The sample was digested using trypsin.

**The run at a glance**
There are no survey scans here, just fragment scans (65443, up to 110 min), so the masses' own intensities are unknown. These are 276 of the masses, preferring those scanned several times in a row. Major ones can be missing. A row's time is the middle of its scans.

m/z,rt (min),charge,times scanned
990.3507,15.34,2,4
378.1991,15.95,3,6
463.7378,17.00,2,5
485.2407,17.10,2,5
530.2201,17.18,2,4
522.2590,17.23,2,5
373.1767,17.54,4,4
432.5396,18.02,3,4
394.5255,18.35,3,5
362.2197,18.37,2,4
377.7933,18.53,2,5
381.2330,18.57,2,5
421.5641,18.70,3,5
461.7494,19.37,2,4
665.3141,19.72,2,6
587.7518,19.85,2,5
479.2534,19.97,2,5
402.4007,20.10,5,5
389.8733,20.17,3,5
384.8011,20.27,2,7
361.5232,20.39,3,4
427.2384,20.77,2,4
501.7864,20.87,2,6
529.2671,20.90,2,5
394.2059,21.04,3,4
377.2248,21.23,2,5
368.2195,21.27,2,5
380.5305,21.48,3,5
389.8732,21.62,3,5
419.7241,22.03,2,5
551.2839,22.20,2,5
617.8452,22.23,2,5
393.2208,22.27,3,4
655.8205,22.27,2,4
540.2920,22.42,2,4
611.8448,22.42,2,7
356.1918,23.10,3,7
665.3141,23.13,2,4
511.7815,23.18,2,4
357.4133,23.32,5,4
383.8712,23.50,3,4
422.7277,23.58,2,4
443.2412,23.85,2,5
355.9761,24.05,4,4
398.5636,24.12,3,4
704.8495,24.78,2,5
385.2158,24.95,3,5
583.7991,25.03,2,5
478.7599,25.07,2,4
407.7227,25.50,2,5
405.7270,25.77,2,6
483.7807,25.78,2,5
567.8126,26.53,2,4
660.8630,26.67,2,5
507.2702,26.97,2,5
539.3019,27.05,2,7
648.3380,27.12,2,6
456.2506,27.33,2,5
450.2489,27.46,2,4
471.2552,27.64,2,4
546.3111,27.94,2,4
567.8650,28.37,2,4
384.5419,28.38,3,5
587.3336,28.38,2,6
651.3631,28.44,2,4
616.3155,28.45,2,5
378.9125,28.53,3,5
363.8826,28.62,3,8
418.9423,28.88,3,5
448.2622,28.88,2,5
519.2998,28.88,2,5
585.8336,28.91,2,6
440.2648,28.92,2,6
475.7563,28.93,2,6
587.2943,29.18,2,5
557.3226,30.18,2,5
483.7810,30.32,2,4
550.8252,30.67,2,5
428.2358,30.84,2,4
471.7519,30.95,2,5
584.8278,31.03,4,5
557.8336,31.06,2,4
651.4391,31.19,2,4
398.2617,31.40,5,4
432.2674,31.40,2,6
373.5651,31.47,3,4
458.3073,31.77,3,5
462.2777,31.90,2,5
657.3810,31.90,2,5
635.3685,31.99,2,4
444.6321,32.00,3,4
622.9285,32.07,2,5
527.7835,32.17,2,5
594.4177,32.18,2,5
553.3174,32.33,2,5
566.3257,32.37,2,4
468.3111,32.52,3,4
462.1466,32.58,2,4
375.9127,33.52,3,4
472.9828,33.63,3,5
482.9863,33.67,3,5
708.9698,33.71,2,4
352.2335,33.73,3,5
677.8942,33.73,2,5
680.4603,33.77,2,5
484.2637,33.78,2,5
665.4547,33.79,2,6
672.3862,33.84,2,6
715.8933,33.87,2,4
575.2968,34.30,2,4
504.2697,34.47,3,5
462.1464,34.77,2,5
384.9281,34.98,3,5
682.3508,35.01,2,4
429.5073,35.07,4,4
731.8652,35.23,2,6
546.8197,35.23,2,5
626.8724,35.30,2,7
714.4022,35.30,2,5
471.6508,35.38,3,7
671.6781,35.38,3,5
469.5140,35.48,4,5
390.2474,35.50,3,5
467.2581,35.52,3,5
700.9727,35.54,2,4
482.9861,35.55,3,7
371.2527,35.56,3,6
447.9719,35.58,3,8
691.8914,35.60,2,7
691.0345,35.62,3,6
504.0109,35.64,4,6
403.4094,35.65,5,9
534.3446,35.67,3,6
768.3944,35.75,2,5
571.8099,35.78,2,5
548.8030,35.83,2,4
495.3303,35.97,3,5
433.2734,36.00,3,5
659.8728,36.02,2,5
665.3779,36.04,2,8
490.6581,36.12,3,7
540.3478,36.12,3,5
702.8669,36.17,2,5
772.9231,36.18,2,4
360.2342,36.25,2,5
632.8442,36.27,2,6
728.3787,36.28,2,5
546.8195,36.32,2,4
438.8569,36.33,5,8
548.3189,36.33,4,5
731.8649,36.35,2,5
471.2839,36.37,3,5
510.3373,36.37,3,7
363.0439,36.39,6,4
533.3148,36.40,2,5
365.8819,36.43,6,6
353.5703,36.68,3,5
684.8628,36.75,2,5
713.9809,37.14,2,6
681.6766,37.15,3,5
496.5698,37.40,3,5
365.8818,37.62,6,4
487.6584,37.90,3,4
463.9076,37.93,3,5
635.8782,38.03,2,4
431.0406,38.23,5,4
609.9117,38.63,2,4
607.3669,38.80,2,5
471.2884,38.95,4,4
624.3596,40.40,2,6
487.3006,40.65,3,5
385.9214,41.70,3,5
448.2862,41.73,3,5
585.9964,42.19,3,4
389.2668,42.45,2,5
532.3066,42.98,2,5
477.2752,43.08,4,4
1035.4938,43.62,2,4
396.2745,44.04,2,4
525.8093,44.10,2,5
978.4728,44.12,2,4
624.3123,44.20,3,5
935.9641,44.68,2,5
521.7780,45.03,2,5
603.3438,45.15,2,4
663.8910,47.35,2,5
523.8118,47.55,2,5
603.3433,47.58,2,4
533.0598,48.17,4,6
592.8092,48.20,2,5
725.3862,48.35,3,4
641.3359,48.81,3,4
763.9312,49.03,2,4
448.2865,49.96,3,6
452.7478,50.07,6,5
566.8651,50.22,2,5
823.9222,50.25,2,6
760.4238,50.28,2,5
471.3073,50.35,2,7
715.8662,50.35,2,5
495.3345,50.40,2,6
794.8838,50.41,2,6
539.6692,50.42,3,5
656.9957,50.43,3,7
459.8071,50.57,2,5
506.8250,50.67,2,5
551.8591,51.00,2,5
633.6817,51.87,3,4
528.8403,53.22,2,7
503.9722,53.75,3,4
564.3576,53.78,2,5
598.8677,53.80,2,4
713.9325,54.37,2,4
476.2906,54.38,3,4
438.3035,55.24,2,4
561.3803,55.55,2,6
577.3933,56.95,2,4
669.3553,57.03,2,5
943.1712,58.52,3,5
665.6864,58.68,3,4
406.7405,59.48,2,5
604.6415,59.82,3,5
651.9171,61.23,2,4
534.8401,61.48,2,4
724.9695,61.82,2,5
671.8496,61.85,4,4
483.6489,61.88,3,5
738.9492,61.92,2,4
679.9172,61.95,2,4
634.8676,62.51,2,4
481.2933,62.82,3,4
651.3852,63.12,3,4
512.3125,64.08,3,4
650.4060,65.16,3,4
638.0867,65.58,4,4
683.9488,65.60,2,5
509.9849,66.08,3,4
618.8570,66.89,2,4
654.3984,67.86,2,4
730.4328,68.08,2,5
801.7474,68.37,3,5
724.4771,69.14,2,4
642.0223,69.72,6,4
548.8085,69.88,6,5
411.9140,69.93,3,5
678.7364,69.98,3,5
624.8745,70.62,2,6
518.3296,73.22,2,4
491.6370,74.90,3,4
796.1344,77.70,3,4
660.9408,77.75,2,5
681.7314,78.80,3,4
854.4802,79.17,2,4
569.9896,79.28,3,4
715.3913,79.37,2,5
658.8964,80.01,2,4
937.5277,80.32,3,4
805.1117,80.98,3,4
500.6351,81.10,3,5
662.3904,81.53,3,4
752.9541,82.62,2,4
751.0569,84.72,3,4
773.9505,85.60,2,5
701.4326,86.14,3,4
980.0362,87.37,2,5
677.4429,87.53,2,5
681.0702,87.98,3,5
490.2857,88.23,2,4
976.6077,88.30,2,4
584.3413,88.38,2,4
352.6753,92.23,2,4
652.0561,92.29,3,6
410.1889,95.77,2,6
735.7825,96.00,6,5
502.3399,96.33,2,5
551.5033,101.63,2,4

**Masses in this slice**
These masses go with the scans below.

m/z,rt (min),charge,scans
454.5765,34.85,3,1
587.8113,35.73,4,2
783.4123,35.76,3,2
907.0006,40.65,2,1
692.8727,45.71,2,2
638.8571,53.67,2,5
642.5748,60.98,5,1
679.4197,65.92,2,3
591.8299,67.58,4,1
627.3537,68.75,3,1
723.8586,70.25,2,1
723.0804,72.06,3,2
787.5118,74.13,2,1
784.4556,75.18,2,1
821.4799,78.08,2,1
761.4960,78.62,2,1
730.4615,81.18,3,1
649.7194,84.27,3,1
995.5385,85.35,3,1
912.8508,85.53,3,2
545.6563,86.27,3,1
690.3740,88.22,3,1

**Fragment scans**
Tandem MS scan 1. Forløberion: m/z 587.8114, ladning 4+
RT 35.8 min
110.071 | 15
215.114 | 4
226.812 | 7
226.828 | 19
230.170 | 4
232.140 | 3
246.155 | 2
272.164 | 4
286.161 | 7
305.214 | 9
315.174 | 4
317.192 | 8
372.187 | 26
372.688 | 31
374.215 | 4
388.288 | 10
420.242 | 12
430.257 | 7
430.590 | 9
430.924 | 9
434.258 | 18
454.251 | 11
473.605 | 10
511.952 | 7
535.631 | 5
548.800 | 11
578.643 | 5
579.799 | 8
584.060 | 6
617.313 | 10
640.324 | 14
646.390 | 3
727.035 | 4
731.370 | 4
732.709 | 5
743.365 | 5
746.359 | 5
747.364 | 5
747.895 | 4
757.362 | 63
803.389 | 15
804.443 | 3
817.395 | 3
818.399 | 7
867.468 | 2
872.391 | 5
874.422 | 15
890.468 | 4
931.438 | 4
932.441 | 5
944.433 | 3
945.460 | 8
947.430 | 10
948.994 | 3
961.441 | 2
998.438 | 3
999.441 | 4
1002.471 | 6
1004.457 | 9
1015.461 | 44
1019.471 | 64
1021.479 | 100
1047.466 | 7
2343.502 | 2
Peak labels: 246.155 is y2; 317.192 is y3; 454.251 is y4; 617.313 is y5; 746.359 is y6; 817.395 is y7; 931.438 is y8; 434.258 is b1; 286.161 is b2 2+; 743.365 is b4; 372.187 is b4 2+; 430.257 is b6 3+; 948.994 is y14-H2O 2+; 110.071 is immonium H; 305.214 is intact tag; 430.590 is b6 3+ isotope; 430.924 is b6 3+ 2nd isotope
Best candidate: [TMTpro]-EHGDLK[TMTpro]ENAEYHAAR - confident, 99%
Likely interfering peptide: [TMTpro]-DGYYAAGR, charge 2, m/z 588.80; its peaks: 232.140 is y2; 374.215 is y4; 640.324 is b3; 757.362 is y7; 803.389 is b4; 874.422 is b5; 945.460 is b6

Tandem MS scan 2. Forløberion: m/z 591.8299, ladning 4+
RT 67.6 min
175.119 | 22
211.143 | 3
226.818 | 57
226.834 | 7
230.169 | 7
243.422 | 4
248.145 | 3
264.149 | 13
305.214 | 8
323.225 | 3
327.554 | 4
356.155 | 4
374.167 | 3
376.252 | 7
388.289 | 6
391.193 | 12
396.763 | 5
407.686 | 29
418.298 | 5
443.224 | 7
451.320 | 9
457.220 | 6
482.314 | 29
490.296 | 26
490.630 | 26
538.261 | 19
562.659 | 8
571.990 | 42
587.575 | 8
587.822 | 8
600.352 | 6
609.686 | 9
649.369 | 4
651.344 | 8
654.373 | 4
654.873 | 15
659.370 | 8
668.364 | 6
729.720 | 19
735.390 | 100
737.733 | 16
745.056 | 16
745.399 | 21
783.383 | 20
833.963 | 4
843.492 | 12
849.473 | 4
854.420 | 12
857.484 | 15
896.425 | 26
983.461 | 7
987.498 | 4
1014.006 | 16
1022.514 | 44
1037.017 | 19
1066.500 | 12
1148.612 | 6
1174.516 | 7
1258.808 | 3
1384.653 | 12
Peak labels: 175.119 is y1; 391.193 is y3; 538.261 is y4; 651.344 is y5; 896.425 is y7; 1174.516 is y9; 1384.653 is y11; 327.554 is b3 3+; 490.296 is b7 3+; 857.484 is b9 2+; 571.990 is b9 3+; 609.686 is b10 3+; 374.167 is y3-NH3; 482.314 is b3-NH3 2+; 587.575 is parent-NH3 4+; 305.214 is intact tag; 490.630 is b7 3+ isotope; 587.822 is parent-NH3 4+ isotope
Best candidate: [TMTpro]-SRK[TMTpro]PIYDMNIFSER - confident, 99%

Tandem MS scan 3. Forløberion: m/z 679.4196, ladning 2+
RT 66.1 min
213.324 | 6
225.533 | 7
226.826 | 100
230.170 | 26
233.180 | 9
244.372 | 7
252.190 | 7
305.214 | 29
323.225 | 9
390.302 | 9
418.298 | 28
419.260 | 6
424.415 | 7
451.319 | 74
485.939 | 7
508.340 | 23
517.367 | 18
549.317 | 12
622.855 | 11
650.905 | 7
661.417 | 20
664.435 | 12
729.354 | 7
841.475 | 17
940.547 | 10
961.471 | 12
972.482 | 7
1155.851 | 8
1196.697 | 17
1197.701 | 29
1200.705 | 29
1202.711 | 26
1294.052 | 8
Peak labels: none made
Best candidate: no peptide assigned

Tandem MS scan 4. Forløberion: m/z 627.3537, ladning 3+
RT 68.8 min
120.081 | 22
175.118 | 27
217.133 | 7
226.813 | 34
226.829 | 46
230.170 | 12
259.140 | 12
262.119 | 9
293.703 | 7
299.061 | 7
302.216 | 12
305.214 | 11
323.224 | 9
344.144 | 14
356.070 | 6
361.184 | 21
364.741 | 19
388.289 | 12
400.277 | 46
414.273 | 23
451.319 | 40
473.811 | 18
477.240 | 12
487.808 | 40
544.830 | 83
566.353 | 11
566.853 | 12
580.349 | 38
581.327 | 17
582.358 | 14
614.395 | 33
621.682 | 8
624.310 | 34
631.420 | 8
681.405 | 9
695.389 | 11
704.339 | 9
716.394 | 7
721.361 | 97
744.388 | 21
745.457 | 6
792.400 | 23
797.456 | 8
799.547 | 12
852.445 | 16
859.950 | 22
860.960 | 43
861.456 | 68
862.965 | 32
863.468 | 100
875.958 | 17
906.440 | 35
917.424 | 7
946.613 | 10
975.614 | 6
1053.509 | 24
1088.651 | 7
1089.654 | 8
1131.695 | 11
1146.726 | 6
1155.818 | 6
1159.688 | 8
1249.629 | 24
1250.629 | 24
Peak labels: 175.118 is y1; 477.240 is y4; 624.310 is y5; 721.361 is y6; 361.184 is y6 2+; 792.400 is y7; 906.440 is y8; 1053.509 is y9; 1249.629 is y11; 631.420 is b3; 364.741 is b4 2+; 414.273 is b5 2+; 487.808 is b6 2+; 1088.651 is b7; 544.830 is b7 2+; 1159.688 is b8; 580.349 is b8 2+; 259.140 is y2-NH3; 704.339 is y6-NH3; 614.395 is b3-NH3; 1131.695 is a8; 621.682 is parent-NH3 3+; 262.119 is internal-FN; 120.081 is immonium F; 305.214 is intact tag; 1089.654 is b7 isotope; 1250.629 is y11 isotope
Best candidate: [TMTpro]-RGIPVFNAPFSNTR - confident, 99%

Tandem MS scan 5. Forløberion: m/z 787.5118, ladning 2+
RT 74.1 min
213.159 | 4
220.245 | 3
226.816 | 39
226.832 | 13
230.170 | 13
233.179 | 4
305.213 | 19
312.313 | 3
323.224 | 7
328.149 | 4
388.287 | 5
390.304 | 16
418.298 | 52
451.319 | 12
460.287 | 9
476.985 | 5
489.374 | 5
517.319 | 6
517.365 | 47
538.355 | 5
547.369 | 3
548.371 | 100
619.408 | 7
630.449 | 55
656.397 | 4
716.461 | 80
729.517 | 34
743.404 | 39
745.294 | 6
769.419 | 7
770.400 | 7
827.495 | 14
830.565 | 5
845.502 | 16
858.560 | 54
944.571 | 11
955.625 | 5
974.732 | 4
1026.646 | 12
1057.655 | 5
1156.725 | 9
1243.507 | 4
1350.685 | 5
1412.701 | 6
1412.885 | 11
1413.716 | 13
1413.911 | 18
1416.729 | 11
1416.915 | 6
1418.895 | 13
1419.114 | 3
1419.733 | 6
Peak labels: 451.319 is y1; 548.371 is y2; 619.408 is y3; 716.461 is y4; 845.502 is y5; 944.571 is y6; 1057.655 is y7; 1156.725 is y8; 418.298 is b1; 517.365 is b2; 630.449 is b3; 729.517 is b4; 858.560 is b5; 1026.646 is b7; 827.495 is y5-H2O; 390.304 is a1; 489.374 is a2; 830.565 is a5; 213.159 is internal-VL; 305.213 is intact tag
Best candidate: [TMTpro]-LVLVEPAPK[TMTpro] - confident, 99%

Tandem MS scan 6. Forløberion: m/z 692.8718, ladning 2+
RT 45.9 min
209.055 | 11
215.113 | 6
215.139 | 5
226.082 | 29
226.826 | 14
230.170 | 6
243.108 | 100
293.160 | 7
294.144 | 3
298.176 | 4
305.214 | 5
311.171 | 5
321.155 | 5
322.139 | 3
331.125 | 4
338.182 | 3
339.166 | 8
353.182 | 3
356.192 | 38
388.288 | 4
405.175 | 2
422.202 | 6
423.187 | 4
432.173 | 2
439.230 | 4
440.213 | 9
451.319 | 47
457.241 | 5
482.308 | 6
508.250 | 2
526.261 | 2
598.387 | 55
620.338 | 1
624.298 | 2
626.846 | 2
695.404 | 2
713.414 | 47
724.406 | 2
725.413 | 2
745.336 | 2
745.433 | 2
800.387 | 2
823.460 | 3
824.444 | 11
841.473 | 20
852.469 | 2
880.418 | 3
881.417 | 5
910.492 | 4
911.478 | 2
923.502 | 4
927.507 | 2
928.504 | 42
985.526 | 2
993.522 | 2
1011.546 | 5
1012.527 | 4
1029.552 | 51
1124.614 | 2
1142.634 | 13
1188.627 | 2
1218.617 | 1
Peak labels: 451.319 is y1; 598.387 is y2; 713.414 is y3; 841.473 is y4; 928.504 is y5; 1029.552 is y6; 1142.634 is y7; 243.108 is b2; 356.192 is b3; 457.241 is b4; 695.404 is y3-H2O; 823.460 is y4-H2O; 824.444 is y4-NH3; 910.492 is y5-H2O; 911.478 is y5-NH3; 1011.546 is y6-H2O; 1012.527 is y6-NH3; 626.846 is y8-H2O 2+; 226.082 is b2-NH3; 338.182 is b3-H2O; 339.166 is b3-NH3; 439.230 is b4-H2O; 440.213 is b4-NH3; 526.261 is b5-H2O; 215.113 is a2; 215.139 is internal-IT; 331.125 is internal-SQD; 432.173 is internal-TSQD; 305.214 is intact tag
Best candidate: NQITSQDFK[TMTpro] - confident, 99%

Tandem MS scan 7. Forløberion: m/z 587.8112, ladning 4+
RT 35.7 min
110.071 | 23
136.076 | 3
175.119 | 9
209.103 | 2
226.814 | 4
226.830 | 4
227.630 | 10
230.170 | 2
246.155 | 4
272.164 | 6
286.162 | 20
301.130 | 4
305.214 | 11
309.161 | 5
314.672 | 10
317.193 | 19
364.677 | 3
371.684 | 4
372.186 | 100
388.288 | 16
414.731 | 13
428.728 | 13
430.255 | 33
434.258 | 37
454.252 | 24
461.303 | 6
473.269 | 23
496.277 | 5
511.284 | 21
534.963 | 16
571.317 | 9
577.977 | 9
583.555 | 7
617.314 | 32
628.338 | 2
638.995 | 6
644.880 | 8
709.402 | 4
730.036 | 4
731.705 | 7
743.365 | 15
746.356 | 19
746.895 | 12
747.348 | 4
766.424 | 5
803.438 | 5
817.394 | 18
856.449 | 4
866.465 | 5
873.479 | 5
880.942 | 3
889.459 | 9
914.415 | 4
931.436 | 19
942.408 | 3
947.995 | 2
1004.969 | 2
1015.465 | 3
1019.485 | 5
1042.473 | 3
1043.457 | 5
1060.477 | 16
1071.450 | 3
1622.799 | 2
Same precursor as scan 1 and at about the same time. Recurring here: scan 1's b6 3+, y2, y3, y4, y5, y6, y7 and y8.
Peak labels: 175.119 is y1; 246.155 is y2; 317.193 is y3; 454.252 is y4; 227.630 is y4 2+; 617.314 is y5; 309.161 is y5 2+; 746.356 is y6; 817.394 is y7; 931.436 is y8; 1060.477 is y9; 746.895 is y10 2+; 803.438 is y11 2+; 889.459 is y13 2+; 638.995 is y14 3+; 434.258 is b1; 571.317 is b2; 286.162 is b2 2+; 628.338 is b3; 314.672 is b3 2+; 743.365 is b4; 372.186 is b4 2+; 856.449 is b5; 428.728 is b5 2+; 644.880 is b6 2+; 430.255 is b6 3+; 709.402 is b7 2+; 473.269 is b7 3+; 766.424 is b8 2+; 511.284 is b8 3+; 534.963 is b9 3+; 866.465 is b10 2+; 577.977 is b10 3+; 947.995 is b11 2+; 364.677 is y6-H2O 2+; 914.415 is y8-NH3; 1042.473 is y9-H2O; 1043.457 is y9-NH3; 880.942 is y13-NH3 2+; 583.555 is parent-NH3 4+; 209.103 is internal-HA; 301.130 is internal-YH; 110.071 is immonium H; 136.076 is immonium Y; 305.214 is intact tag
Best candidate: [TMTpro]-EHGDLK[TMTpro]ENAEYHAAR - confident, 99%

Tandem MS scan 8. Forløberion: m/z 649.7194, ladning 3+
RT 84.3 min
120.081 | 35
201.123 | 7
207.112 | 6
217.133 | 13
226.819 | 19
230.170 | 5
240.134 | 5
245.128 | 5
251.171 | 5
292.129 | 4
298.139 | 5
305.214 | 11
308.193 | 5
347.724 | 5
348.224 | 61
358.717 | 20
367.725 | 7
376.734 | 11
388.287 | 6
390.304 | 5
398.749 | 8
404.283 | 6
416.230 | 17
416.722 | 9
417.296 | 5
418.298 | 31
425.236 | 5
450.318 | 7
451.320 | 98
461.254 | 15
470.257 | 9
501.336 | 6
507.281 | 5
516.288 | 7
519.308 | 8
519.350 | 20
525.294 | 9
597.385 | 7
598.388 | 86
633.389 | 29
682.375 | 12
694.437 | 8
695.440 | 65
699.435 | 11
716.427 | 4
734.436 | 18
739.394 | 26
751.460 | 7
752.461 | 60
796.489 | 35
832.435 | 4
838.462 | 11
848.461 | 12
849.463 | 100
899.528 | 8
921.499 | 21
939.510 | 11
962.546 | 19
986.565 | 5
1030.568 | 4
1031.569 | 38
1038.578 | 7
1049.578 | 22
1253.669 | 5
Peak labels: 451.320 is y1; 598.388 is y2; 699.435 is y3; 796.489 is y4; 398.749 is y4 2+; 633.389 is y9 2+; 404.283 is b1; 519.308 is b2; 682.375 is b3; 739.394 is b4; 838.462 is b5; 939.510 is b6; 1038.578 is b7; 921.499 is b6-H2O; 120.081 is immonium F; 305.214 is intact tag
Best candidate: [TMTpro]-VN[Deamidated]YGVTVLPTFK[TMTpro] - confident, 99%

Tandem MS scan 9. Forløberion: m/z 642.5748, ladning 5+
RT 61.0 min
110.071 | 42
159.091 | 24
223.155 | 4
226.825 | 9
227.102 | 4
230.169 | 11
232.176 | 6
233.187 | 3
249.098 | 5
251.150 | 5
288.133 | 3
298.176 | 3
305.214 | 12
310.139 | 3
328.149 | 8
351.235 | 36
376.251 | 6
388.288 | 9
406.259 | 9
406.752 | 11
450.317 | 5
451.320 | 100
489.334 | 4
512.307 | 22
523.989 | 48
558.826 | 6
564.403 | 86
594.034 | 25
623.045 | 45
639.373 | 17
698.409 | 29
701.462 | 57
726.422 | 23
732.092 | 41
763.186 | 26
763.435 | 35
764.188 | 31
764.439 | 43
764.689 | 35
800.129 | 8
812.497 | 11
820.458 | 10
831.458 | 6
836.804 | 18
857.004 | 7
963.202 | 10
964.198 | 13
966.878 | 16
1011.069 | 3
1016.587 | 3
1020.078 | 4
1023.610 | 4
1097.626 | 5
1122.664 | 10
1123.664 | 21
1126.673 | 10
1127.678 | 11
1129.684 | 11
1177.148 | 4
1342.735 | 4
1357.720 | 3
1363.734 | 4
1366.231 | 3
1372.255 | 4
Peak labels: 451.320 is y1; 564.403 is y2; 701.462 is y3; 351.235 is y3 2+; 558.826 is y6 2+; 1342.735 is y8; 820.458 is y11 2+; 1023.610 is b4; 512.307 is b4 2+; 523.989 is b6 3+; 594.034 is b8 3+; 623.045 is b9 3+; 698.409 is b11 3+; 1097.626 is b12 2+; 732.092 is b12 3+; 836.804 is b14 3+; 812.497 is y4-NH3; 406.752 is y4-NH3 2+; 223.155 is internal-HL-CO; 227.102 is internal-PE; 251.150 is internal-HL; 288.133 is internal-TW; 298.176 is internal-PLS; 310.139 is internal-PET-H2O; 328.149 is internal-PET; 110.071 is immonium H; 159.091 is immonium W; 305.214 is intact tag
Best candidate: [TMTpro]-GK[TMTpro]NDNK[TMTpro]PLSPETWQHLK[TMTpro] - confident, 98%

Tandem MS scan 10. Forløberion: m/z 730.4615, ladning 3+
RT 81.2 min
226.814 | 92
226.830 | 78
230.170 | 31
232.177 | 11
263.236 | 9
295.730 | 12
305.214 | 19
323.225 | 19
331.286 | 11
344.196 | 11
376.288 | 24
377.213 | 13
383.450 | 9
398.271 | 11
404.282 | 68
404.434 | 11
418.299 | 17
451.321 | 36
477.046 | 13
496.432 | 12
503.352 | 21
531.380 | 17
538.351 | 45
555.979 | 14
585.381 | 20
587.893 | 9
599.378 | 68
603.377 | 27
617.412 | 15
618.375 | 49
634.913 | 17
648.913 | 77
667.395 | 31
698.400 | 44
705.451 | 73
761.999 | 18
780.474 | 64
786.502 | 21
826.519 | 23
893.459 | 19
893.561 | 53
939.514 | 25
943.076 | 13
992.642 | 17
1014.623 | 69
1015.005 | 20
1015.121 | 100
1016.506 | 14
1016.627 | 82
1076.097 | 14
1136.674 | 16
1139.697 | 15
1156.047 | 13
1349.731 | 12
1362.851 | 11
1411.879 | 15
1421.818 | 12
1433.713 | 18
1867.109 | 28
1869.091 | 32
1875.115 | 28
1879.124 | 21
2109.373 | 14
Peak labels: 451.321 is y1; 538.351 is y2; 667.395 is y3; 780.474 is y4; 893.561 is y5; 992.642 is y6; 1139.697 is y7; 786.502 is y8 2+; 404.282 is b1; 503.352 is b2; 618.375 is b3; 599.378 is b5 2+; 648.913 is b6 2+; 705.451 is b7 2+; 761.999 is b8 2+; 826.519 is b9 2+; 376.288 is a1; 305.214 is intact tag
Best candidate: [TMTpro]-VVDK[TMTpro]FVIIESK[TMTpro] - confident, 99%

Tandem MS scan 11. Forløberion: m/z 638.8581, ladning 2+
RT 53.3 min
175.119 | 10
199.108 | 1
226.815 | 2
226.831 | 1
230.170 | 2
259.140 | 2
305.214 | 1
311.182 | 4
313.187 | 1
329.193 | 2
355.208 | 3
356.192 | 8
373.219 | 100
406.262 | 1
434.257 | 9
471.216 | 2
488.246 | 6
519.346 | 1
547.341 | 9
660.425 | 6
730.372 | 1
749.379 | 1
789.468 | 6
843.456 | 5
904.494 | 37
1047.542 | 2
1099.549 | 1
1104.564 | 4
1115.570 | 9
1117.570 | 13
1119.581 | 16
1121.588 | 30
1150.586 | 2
Peak labels: 175.119 is y1; 373.219 is y3; 488.246 is y4; 730.372 is y6; 843.456 is y7; 434.257 is b1; 547.341 is b2; 660.425 is b3; 789.468 is b4; 904.494 is b5; 259.140 is y2-NH3; 355.208 is y3-H2O; 356.192 is y3-NH3; 471.216 is y4-NH3; 406.262 is a1; 519.346 is a2; 199.108 is internal-PT; 305.214 is intact tag
Best candidate: [TMTpro]-ELLEDPTR - confident, 99%

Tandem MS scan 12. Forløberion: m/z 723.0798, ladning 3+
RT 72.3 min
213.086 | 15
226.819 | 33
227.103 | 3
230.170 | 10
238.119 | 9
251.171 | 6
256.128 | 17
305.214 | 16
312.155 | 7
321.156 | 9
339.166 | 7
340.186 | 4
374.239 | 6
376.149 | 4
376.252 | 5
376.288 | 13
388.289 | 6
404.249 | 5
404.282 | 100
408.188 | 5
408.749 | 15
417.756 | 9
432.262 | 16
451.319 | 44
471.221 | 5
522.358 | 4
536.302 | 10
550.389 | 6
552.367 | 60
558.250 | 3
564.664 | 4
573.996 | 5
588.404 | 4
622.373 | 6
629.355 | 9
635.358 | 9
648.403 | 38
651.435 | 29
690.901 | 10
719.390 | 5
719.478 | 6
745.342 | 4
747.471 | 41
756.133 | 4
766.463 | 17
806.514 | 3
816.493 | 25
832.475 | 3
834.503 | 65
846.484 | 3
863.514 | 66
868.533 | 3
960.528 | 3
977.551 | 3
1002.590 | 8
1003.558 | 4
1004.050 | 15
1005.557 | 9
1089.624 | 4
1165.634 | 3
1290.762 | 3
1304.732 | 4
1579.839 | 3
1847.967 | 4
Peak labels: 451.319 is y1; 552.367 is y2; 651.435 is y3; 766.463 is y4; 863.514 is y5; 432.262 is y5 2+; 977.551 is y6; 1165.634 is y8; 404.282 is b1; 648.403 is b3; 747.471 is b4; 834.503 is b5; 1002.590 is b7; 1089.624 is b8; 846.484 is y5-NH3; 960.528 is y6-NH3; 816.493 is b5-H2O; 376.288 is a1; 719.478 is a4; 213.086 is internal-PD; 238.119 is internal-SPA-H2O; 256.128 is internal-SPA; 312.155 is internal-PDV; 471.221 is internal-PASTN; 305.214 is intact tag
Best candidate: [TMTpro]-VPFVSPASTNPDVTK[TMTpro] - confident, 99%

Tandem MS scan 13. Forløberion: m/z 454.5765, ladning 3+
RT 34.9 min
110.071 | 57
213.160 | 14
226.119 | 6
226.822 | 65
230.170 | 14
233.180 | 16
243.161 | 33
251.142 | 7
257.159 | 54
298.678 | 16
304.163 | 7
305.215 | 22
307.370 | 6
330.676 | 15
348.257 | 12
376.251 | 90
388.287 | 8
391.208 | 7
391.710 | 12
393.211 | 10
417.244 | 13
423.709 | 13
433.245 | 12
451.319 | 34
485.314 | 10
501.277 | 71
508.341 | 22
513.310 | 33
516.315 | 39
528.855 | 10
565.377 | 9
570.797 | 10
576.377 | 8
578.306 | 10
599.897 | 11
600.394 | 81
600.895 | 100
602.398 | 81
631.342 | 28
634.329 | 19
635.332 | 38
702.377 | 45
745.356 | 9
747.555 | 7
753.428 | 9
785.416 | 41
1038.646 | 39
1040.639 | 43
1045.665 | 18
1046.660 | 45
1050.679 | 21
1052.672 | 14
Peak labels: 304.163 is y2; 417.244 is y3; 516.315 is y4; 631.342 is y5; 702.377 is y6; 376.251 is b1; 513.310 is b2; 257.159 is b2 2+; 330.676 is b3 2+; 423.709 is b5 2+; 785.416 is y7-CH4SO; 348.257 is a1; 485.314 is a2; 433.245 is parent-CH4SO 3+; 110.071 is immonium H; 305.215 is intact tag
Best candidate: [TMTpro]-AHM[Oxidation]ADVLER - confident, 99%

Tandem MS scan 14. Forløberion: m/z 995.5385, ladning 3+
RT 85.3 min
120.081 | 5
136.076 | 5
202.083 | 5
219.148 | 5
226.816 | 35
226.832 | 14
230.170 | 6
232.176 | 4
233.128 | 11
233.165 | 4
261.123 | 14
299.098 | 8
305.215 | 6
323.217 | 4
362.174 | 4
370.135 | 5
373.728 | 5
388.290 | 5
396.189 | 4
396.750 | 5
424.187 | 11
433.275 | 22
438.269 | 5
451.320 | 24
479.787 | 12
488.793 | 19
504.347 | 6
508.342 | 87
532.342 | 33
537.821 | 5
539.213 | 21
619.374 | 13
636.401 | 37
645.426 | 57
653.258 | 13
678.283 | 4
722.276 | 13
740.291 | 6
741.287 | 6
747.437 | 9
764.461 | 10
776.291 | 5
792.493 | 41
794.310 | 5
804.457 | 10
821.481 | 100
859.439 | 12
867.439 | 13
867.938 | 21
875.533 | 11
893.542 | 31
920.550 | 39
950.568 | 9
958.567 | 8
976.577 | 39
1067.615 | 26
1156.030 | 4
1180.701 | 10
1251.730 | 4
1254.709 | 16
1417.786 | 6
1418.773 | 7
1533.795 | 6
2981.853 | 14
Peak labels: 451.320 is y1; 508.342 is y2; 636.401 is y3; 764.461 is y4; 821.481 is y5; 920.550 is y6; 1067.615 is y7; 1180.701 is y8; 1251.730 is y9; 433.275 is b1; 532.342 is b2; 645.426 is b3; 792.493 is b4; 893.542 is b5; 1254.709 is b8; 619.374 is y3-NH3; 747.437 is y4-NH3; 804.457 is y5-NH3; 875.533 is b5-H2O; 976.577 is b6-H2O; 504.347 is a2; 202.083 is internal-NS; 233.128 is internal-PY-CO; 261.123 is internal-PY; 362.174 is internal-TPY; 424.187 is internal-PYY; 539.213 is internal-PYYD; 653.258 is internal-PYYDN; 740.291 is internal-PYYDNS; 120.081 is immonium F; 136.076 is immonium Y; 305.215 is intact tag
Best candidate: [TMTpro]-QVLFTTPYYDNSALFVGQQGK[TMTpro] - confident, 99%

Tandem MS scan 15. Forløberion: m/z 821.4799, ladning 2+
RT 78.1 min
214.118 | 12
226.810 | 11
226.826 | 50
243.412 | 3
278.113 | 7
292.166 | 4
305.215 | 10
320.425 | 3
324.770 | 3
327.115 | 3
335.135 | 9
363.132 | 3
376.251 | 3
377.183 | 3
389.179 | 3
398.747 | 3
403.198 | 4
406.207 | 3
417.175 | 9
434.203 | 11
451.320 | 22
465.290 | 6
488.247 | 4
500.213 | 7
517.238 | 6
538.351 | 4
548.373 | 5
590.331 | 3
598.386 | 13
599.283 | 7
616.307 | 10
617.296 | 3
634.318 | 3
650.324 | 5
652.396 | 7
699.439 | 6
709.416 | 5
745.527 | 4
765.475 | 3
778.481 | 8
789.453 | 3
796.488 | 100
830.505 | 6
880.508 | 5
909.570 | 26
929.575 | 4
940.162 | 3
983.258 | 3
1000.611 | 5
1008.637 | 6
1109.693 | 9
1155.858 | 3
Compared with scan 8, this peptide measures about 305.19 Da lighter. Recurring here: that scan's y1, y2, y3 and y4. Shifted by that mass: scan 8's b2 to 214.118, b3 to 377.183, b4 to 434.203, b6 to 634.318.
Peak labels: 451.320 is y1; 598.386 is y2; 699.439 is y3; 796.488 is y4; 909.570 is y5; 1008.637 is y6; 1109.693 is y7; 214.118 is b2; 377.183 is b3; 434.203 is b4; 634.318 is b6; 778.481 is y4-H2O; 417.175 is b4-NH3; 616.307 is b6-H2O; 617.296 is b6-NH3; 406.207 is a4; 278.113 is internal-NY; 335.135 is internal-NYG; 305.215 is intact tag
Best candidate: VNYGVTVLPTFK[TMTpro] - confident, 99%

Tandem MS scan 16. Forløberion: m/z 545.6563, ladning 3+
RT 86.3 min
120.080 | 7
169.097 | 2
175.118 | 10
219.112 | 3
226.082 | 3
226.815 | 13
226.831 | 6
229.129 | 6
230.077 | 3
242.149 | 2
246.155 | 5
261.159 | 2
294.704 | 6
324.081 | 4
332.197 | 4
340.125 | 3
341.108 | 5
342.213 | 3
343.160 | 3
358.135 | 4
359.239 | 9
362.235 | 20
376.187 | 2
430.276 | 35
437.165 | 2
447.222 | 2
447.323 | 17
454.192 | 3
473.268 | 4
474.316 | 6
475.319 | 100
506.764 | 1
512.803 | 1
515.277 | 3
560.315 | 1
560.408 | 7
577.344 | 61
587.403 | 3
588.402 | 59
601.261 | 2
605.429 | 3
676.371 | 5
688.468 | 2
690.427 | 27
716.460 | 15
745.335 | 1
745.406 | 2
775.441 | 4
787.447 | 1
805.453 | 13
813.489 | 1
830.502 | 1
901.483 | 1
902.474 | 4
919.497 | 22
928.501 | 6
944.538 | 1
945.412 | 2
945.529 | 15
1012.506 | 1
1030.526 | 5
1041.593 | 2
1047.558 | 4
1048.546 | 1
Peak labels: 175.118 is y1; 246.155 is y2; 359.239 is y3; 430.276 is y4; 577.344 is y5; 690.427 is y6; 805.453 is y7; 919.497 is y8; 1047.558 is y9; 362.235 is b1; 475.319 is b2; 588.402 is b3; 716.460 is b4; 830.502 is b5; 945.529 is b6; 229.129 is y2-NH3; 342.213 is y3-NH3; 560.315 is y5-NH3; 787.447 is y7-H2O; 901.483 is y8-H2O; 902.474 is y8-NH3; 1030.526 is y9-NH3; 515.277 is y9-H2O 2+; 928.501 is b6-NH3; 1041.593 is b7-NH3; 447.323 is a2; 560.408 is a3; 688.468 is a4; 219.112 is internal-FA; 230.077 is internal-ND; 242.149 is internal-LQ; 261.159 is internal-LF; 332.197 is internal-LFA; 343.160 is internal-NDL; 358.135 is internal-QND; 376.187 is internal-DLF; 447.222 is internal-DLFA; 120.080 is immonium F
Best candidate: [TMTpro]-GLLQNDLFAIAR - confident, 99%

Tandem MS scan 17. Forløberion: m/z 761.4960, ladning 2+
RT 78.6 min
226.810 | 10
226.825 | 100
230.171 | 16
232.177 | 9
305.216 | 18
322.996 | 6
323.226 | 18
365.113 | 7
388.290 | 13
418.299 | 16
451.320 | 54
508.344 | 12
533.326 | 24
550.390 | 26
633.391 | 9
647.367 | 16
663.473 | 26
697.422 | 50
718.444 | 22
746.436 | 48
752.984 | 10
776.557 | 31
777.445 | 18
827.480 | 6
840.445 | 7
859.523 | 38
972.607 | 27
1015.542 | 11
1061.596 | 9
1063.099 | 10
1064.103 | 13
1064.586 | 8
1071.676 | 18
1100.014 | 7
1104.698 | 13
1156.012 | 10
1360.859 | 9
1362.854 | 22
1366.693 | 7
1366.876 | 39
Peak labels: 451.320 is y1; 550.390 is y2; 663.473 is y3; 776.557 is y4; 1104.698 is y7; 418.299 is b1; 533.326 is b2; 647.367 is b3; 746.436 is b4; 859.523 is b5; 972.607 is b6; 1071.676 is b7; 718.444 is a4; 752.984 is parent-NH3 2+; 305.216 is intact tag
Best candidate: [TMTpro]-LDNVILVK[TMTpro] - confident, 99%

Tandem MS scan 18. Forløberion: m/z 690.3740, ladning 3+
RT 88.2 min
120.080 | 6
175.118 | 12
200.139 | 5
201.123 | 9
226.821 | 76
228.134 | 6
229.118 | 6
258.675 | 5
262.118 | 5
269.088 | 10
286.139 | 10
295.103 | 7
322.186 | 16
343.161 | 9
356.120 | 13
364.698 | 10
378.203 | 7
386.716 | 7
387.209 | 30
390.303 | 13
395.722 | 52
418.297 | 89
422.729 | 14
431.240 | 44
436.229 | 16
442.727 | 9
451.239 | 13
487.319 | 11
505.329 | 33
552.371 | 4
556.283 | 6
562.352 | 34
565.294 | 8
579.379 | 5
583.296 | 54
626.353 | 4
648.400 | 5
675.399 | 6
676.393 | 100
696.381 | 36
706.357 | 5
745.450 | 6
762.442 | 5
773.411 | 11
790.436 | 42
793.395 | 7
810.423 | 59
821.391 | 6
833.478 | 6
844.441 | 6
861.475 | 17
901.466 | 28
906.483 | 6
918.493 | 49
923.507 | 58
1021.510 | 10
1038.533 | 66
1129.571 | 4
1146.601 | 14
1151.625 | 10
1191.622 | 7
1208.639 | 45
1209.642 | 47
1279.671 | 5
Peak labels: 175.118 is y1; 322.186 is y2; 436.229 is y3; 583.296 is y4; 696.381 is y5; 810.423 is y6; 923.507 is y7; 1038.533 is y8; 1151.625 is y9; 1208.639 is y10; 1279.671 is y11; 418.297 is b1; 505.329 is b2; 562.352 is b3; 676.393 is b4; 790.436 is b5; 861.475 is b6; 918.493 is b7; 1146.601 is b9; 793.395 is y6-NH3; 906.483 is y7-NH3; 1021.510 is y8-NH3; 1191.622 is y10-NH3; 487.319 is b2-H2O; 773.411 is b5-NH3; 844.441 is b6-NH3; 901.466 is b7-NH3; 1129.571 is b9-NH3; 390.303 is a1; 648.400 is a4; 762.442 is a5; 833.478 is a6; 200.139 is internal-LN-CO; 201.123 is internal-LD-CO; 228.134 is internal-LN; 229.118 is internal-LD; 262.118 is internal-FN; 286.139 is internal-GLD; 343.161 is internal-DLN; 120.080 is immonium F; 1209.642 is y10 isotope
Best candidate: [TMTpro]-ISGNNAGLDLNLFNFR - confident, 99%

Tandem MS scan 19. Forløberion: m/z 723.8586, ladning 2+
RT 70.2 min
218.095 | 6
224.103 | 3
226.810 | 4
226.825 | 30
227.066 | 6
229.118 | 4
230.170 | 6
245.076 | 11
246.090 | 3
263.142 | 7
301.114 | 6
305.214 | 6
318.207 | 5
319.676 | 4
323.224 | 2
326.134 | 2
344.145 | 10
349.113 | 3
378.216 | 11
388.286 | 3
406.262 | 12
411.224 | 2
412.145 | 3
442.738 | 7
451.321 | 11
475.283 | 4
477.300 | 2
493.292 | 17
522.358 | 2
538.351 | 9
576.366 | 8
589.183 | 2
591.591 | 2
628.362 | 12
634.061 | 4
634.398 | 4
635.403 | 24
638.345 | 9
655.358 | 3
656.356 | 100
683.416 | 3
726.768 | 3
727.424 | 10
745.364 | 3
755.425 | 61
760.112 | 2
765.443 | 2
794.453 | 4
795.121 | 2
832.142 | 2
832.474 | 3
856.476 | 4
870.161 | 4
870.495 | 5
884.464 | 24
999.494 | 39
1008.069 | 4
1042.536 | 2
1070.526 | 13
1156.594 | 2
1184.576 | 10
Peak labels: 263.142 is y2; 406.262 is b1; 493.292 is b2; 656.356 is b3; 755.425 is b4; 884.464 is b5; 999.494 is b6; 1070.526 is b7; 1184.576 is b8; 475.283 is b2-H2O; 638.345 is b3-H2O; 628.362 is a3; 727.424 is a4; 856.476 is a5; 1042.536 is a7; 218.095 is internal-NM-CO; 227.066 is internal-ED-H2O; 229.118 is internal-VE; 245.076 is internal-ED; 246.090 is internal-NM; 301.114 is internal-DAN; 326.134 is internal-VED-H2O; 344.145 is internal-VED; 305.214 is intact tag
Best candidate: [TMTpro]-TSYVEDANML - confident, 99%

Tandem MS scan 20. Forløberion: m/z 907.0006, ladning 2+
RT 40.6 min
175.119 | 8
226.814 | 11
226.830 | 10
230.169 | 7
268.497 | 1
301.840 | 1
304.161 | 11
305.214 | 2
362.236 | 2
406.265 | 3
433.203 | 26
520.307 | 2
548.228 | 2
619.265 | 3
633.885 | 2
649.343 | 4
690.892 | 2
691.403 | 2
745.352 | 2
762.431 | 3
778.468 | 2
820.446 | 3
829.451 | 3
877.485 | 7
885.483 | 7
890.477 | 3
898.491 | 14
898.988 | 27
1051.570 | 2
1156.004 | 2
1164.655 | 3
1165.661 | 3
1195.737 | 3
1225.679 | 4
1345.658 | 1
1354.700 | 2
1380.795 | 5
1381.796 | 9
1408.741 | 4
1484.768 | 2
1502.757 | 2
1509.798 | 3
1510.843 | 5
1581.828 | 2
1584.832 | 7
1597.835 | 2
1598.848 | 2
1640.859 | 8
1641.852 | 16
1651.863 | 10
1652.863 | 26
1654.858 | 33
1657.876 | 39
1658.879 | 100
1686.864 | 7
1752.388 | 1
Peak labels: 175.119 is y1; 304.161 is y2; 433.203 is y3; 548.228 is y4; 619.265 is y5; 1051.570 is y6; 1164.655 is y7; 406.265 is b1; 520.307 is b2; 649.343 is b3; 762.431 is b4; 1380.795 is b7; 690.892 is b7 2+; 898.491 is parent-NH3 2+; 305.214 is intact tag; 898.988 is parent-NH3 2+ isotope; 1165.661 is y7 isotope
Best candidate: [TMTpro]-TNELK[TMTpro]ADEER - confident, 99%

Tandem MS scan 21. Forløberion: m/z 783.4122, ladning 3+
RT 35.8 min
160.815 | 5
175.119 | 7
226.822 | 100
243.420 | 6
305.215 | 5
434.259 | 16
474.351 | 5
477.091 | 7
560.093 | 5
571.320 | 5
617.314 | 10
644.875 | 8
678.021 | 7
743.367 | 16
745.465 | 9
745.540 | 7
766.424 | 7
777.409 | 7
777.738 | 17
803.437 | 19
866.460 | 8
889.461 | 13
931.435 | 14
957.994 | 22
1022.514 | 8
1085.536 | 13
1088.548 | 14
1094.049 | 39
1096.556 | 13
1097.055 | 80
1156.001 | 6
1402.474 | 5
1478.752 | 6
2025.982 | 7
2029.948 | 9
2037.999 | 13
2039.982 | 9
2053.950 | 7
Same neutral mass as scan 7, at another charge and at about the same time. Recurring here: scan 7's b6 2+, b8 2+, b10 2+, y1, y5, y8, y11 2+ and y13 2+.
Peak labels: 175.119 is y1; 617.314 is y5; 931.435 is y8; 803.437 is y11 2+; 889.461 is y13 2+; 957.994 is y14 2+; 434.259 is b1; 571.320 is b2; 743.367 is b4; 644.875 is b6 2+; 766.424 is b8 2+; 866.460 is b10 2+; 777.409 is parent-H2O 3+; 777.738 is parent-NH3 3+; 305.215 is intact tag
Best candidate: [TMTpro]-EHGDLK[TMTpro]ENAEYHAAR - confident, 99%

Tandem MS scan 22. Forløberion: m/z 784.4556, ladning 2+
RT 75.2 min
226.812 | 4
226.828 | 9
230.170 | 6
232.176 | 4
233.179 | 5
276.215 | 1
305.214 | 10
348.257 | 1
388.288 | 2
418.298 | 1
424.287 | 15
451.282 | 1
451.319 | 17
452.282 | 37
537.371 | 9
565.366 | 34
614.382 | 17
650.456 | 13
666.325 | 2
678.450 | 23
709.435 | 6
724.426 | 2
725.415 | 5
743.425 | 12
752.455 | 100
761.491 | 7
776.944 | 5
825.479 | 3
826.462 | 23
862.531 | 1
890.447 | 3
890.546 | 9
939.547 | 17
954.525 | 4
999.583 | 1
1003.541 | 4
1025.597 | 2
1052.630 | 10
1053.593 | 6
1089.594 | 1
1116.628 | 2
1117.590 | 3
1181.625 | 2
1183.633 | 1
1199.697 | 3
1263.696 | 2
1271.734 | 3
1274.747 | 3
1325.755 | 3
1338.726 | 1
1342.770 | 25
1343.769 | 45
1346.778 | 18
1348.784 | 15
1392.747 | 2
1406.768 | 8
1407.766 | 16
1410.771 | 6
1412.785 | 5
Peak labels: 451.319 is y1; 614.382 is y2; 743.425 is y3; 1003.541 is y5; 1116.628 is y6; 452.282 is b1; 565.366 is b2; 678.450 is b3; 825.479 is b4; 954.525 is b5; 1117.590 is b6; 725.415 is y3-H2O; 826.462 is y4-CH4SO; 939.547 is y5-CH4SO; 1052.630 is y6-CH4SO; 761.491 is b4-CH4SO; 1053.593 is b6-CH4SO; 424.287 is a1; 537.371 is a2; 650.456 is a3; 1089.594 is a6; 752.455 is parent-CH4SO 2+; 305.214 is intact tag
Best candidate: [TMTpro]-FIIM[Oxidation]EYK[TMTpro] - confident, 99%

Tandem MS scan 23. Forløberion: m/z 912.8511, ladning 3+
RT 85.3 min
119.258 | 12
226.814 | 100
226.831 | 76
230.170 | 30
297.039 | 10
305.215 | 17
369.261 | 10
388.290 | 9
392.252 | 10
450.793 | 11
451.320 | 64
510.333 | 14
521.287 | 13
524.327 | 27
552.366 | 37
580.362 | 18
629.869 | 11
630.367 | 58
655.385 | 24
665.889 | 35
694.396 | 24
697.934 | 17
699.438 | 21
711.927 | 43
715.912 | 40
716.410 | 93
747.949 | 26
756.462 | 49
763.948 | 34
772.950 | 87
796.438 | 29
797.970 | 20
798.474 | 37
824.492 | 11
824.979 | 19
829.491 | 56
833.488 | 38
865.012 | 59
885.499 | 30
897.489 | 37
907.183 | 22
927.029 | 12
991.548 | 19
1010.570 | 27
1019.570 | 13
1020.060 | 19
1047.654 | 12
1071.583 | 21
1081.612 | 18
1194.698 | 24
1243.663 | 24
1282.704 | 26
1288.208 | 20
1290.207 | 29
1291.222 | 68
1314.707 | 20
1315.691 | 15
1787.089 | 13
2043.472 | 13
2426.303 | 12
Peak labels: 451.320 is y1; 552.366 is y2; 699.438 is y3; 756.462 is y4; 885.499 is y5; 1071.583 is y6; 1243.663 is y8; 1314.707 is y9; 392.252 is b1; 521.287 is b2; 655.385 is b6 2+; 711.927 is b7 2+; 797.970 is b9 2+; 833.488 is b10 2+; 1019.570 is b13 2+; 824.492 is b10-H2O 2+; 824.979 is b10-NH3 2+; 1010.570 is b13-H2O 2+; 907.183 is parent-NH3 3+; 305.215 is intact tag; 798.474 is b9 2+ isotope
Best candidate: [TMTpro]-SELNEK[TMTpro]LATAWEGFTK[TMTpro] - confident, 99%

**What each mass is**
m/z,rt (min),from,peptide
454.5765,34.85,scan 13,[TMTpro]-AHM[Oxidation]ADVLER
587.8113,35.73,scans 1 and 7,[TMTpro]-EHGDLK[TMTpro]ENAEYHAAR
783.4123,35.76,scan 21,[TMTpro]-EHGDLK[TMTpro]ENAEYHAAR
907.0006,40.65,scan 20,[TMTpro]-TNELK[TMTpro]ADEER
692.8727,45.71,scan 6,NQITSQDFK[TMTpro]
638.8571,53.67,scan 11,[TMTpro]-ELLEDPTR
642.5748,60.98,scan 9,[TMTpro]-GK[TMTpro]NDNK[TMTpro]PLSPETWQHLK[TMTpro]
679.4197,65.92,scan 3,no label
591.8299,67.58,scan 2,[TMTpro]-SRK[TMTpro]PIYDMNIFSER
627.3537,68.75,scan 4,[TMTpro]-RGIPVFNAPFSNTR
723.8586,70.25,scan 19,[TMTpro]-TSYVEDANML
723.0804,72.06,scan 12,[TMTpro]-VPFVSPASTNPDVTK[TMTpro]
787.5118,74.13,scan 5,[TMTpro]-LVLVEPAPK[TMTpro]
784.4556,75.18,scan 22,[TMTpro]-FIIM[Oxidation]EYK[TMTpro]
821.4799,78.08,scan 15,VNYGVTVLPTFK[TMTpro]
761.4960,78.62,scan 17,[TMTpro]-LDNVILVK[TMTpro]
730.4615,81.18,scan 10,[TMTpro]-VVDK[TMTpro]FVIIESK[TMTpro]
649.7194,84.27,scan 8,[TMTpro]-VN[Deamidated]YGVTVLPTFK[TMTpro]
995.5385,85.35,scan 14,[TMTpro]-QVLFTTPYYDNSALFVGQQGK[TMTpro]
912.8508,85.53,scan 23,[TMTpro]-SELNEK[TMTpro]LATAWEGFTK[TMTpro]
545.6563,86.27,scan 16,[TMTpro]-GLLQNDLFAIAR
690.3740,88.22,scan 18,[TMTpro]-ISGNNAGLDLNLFNFR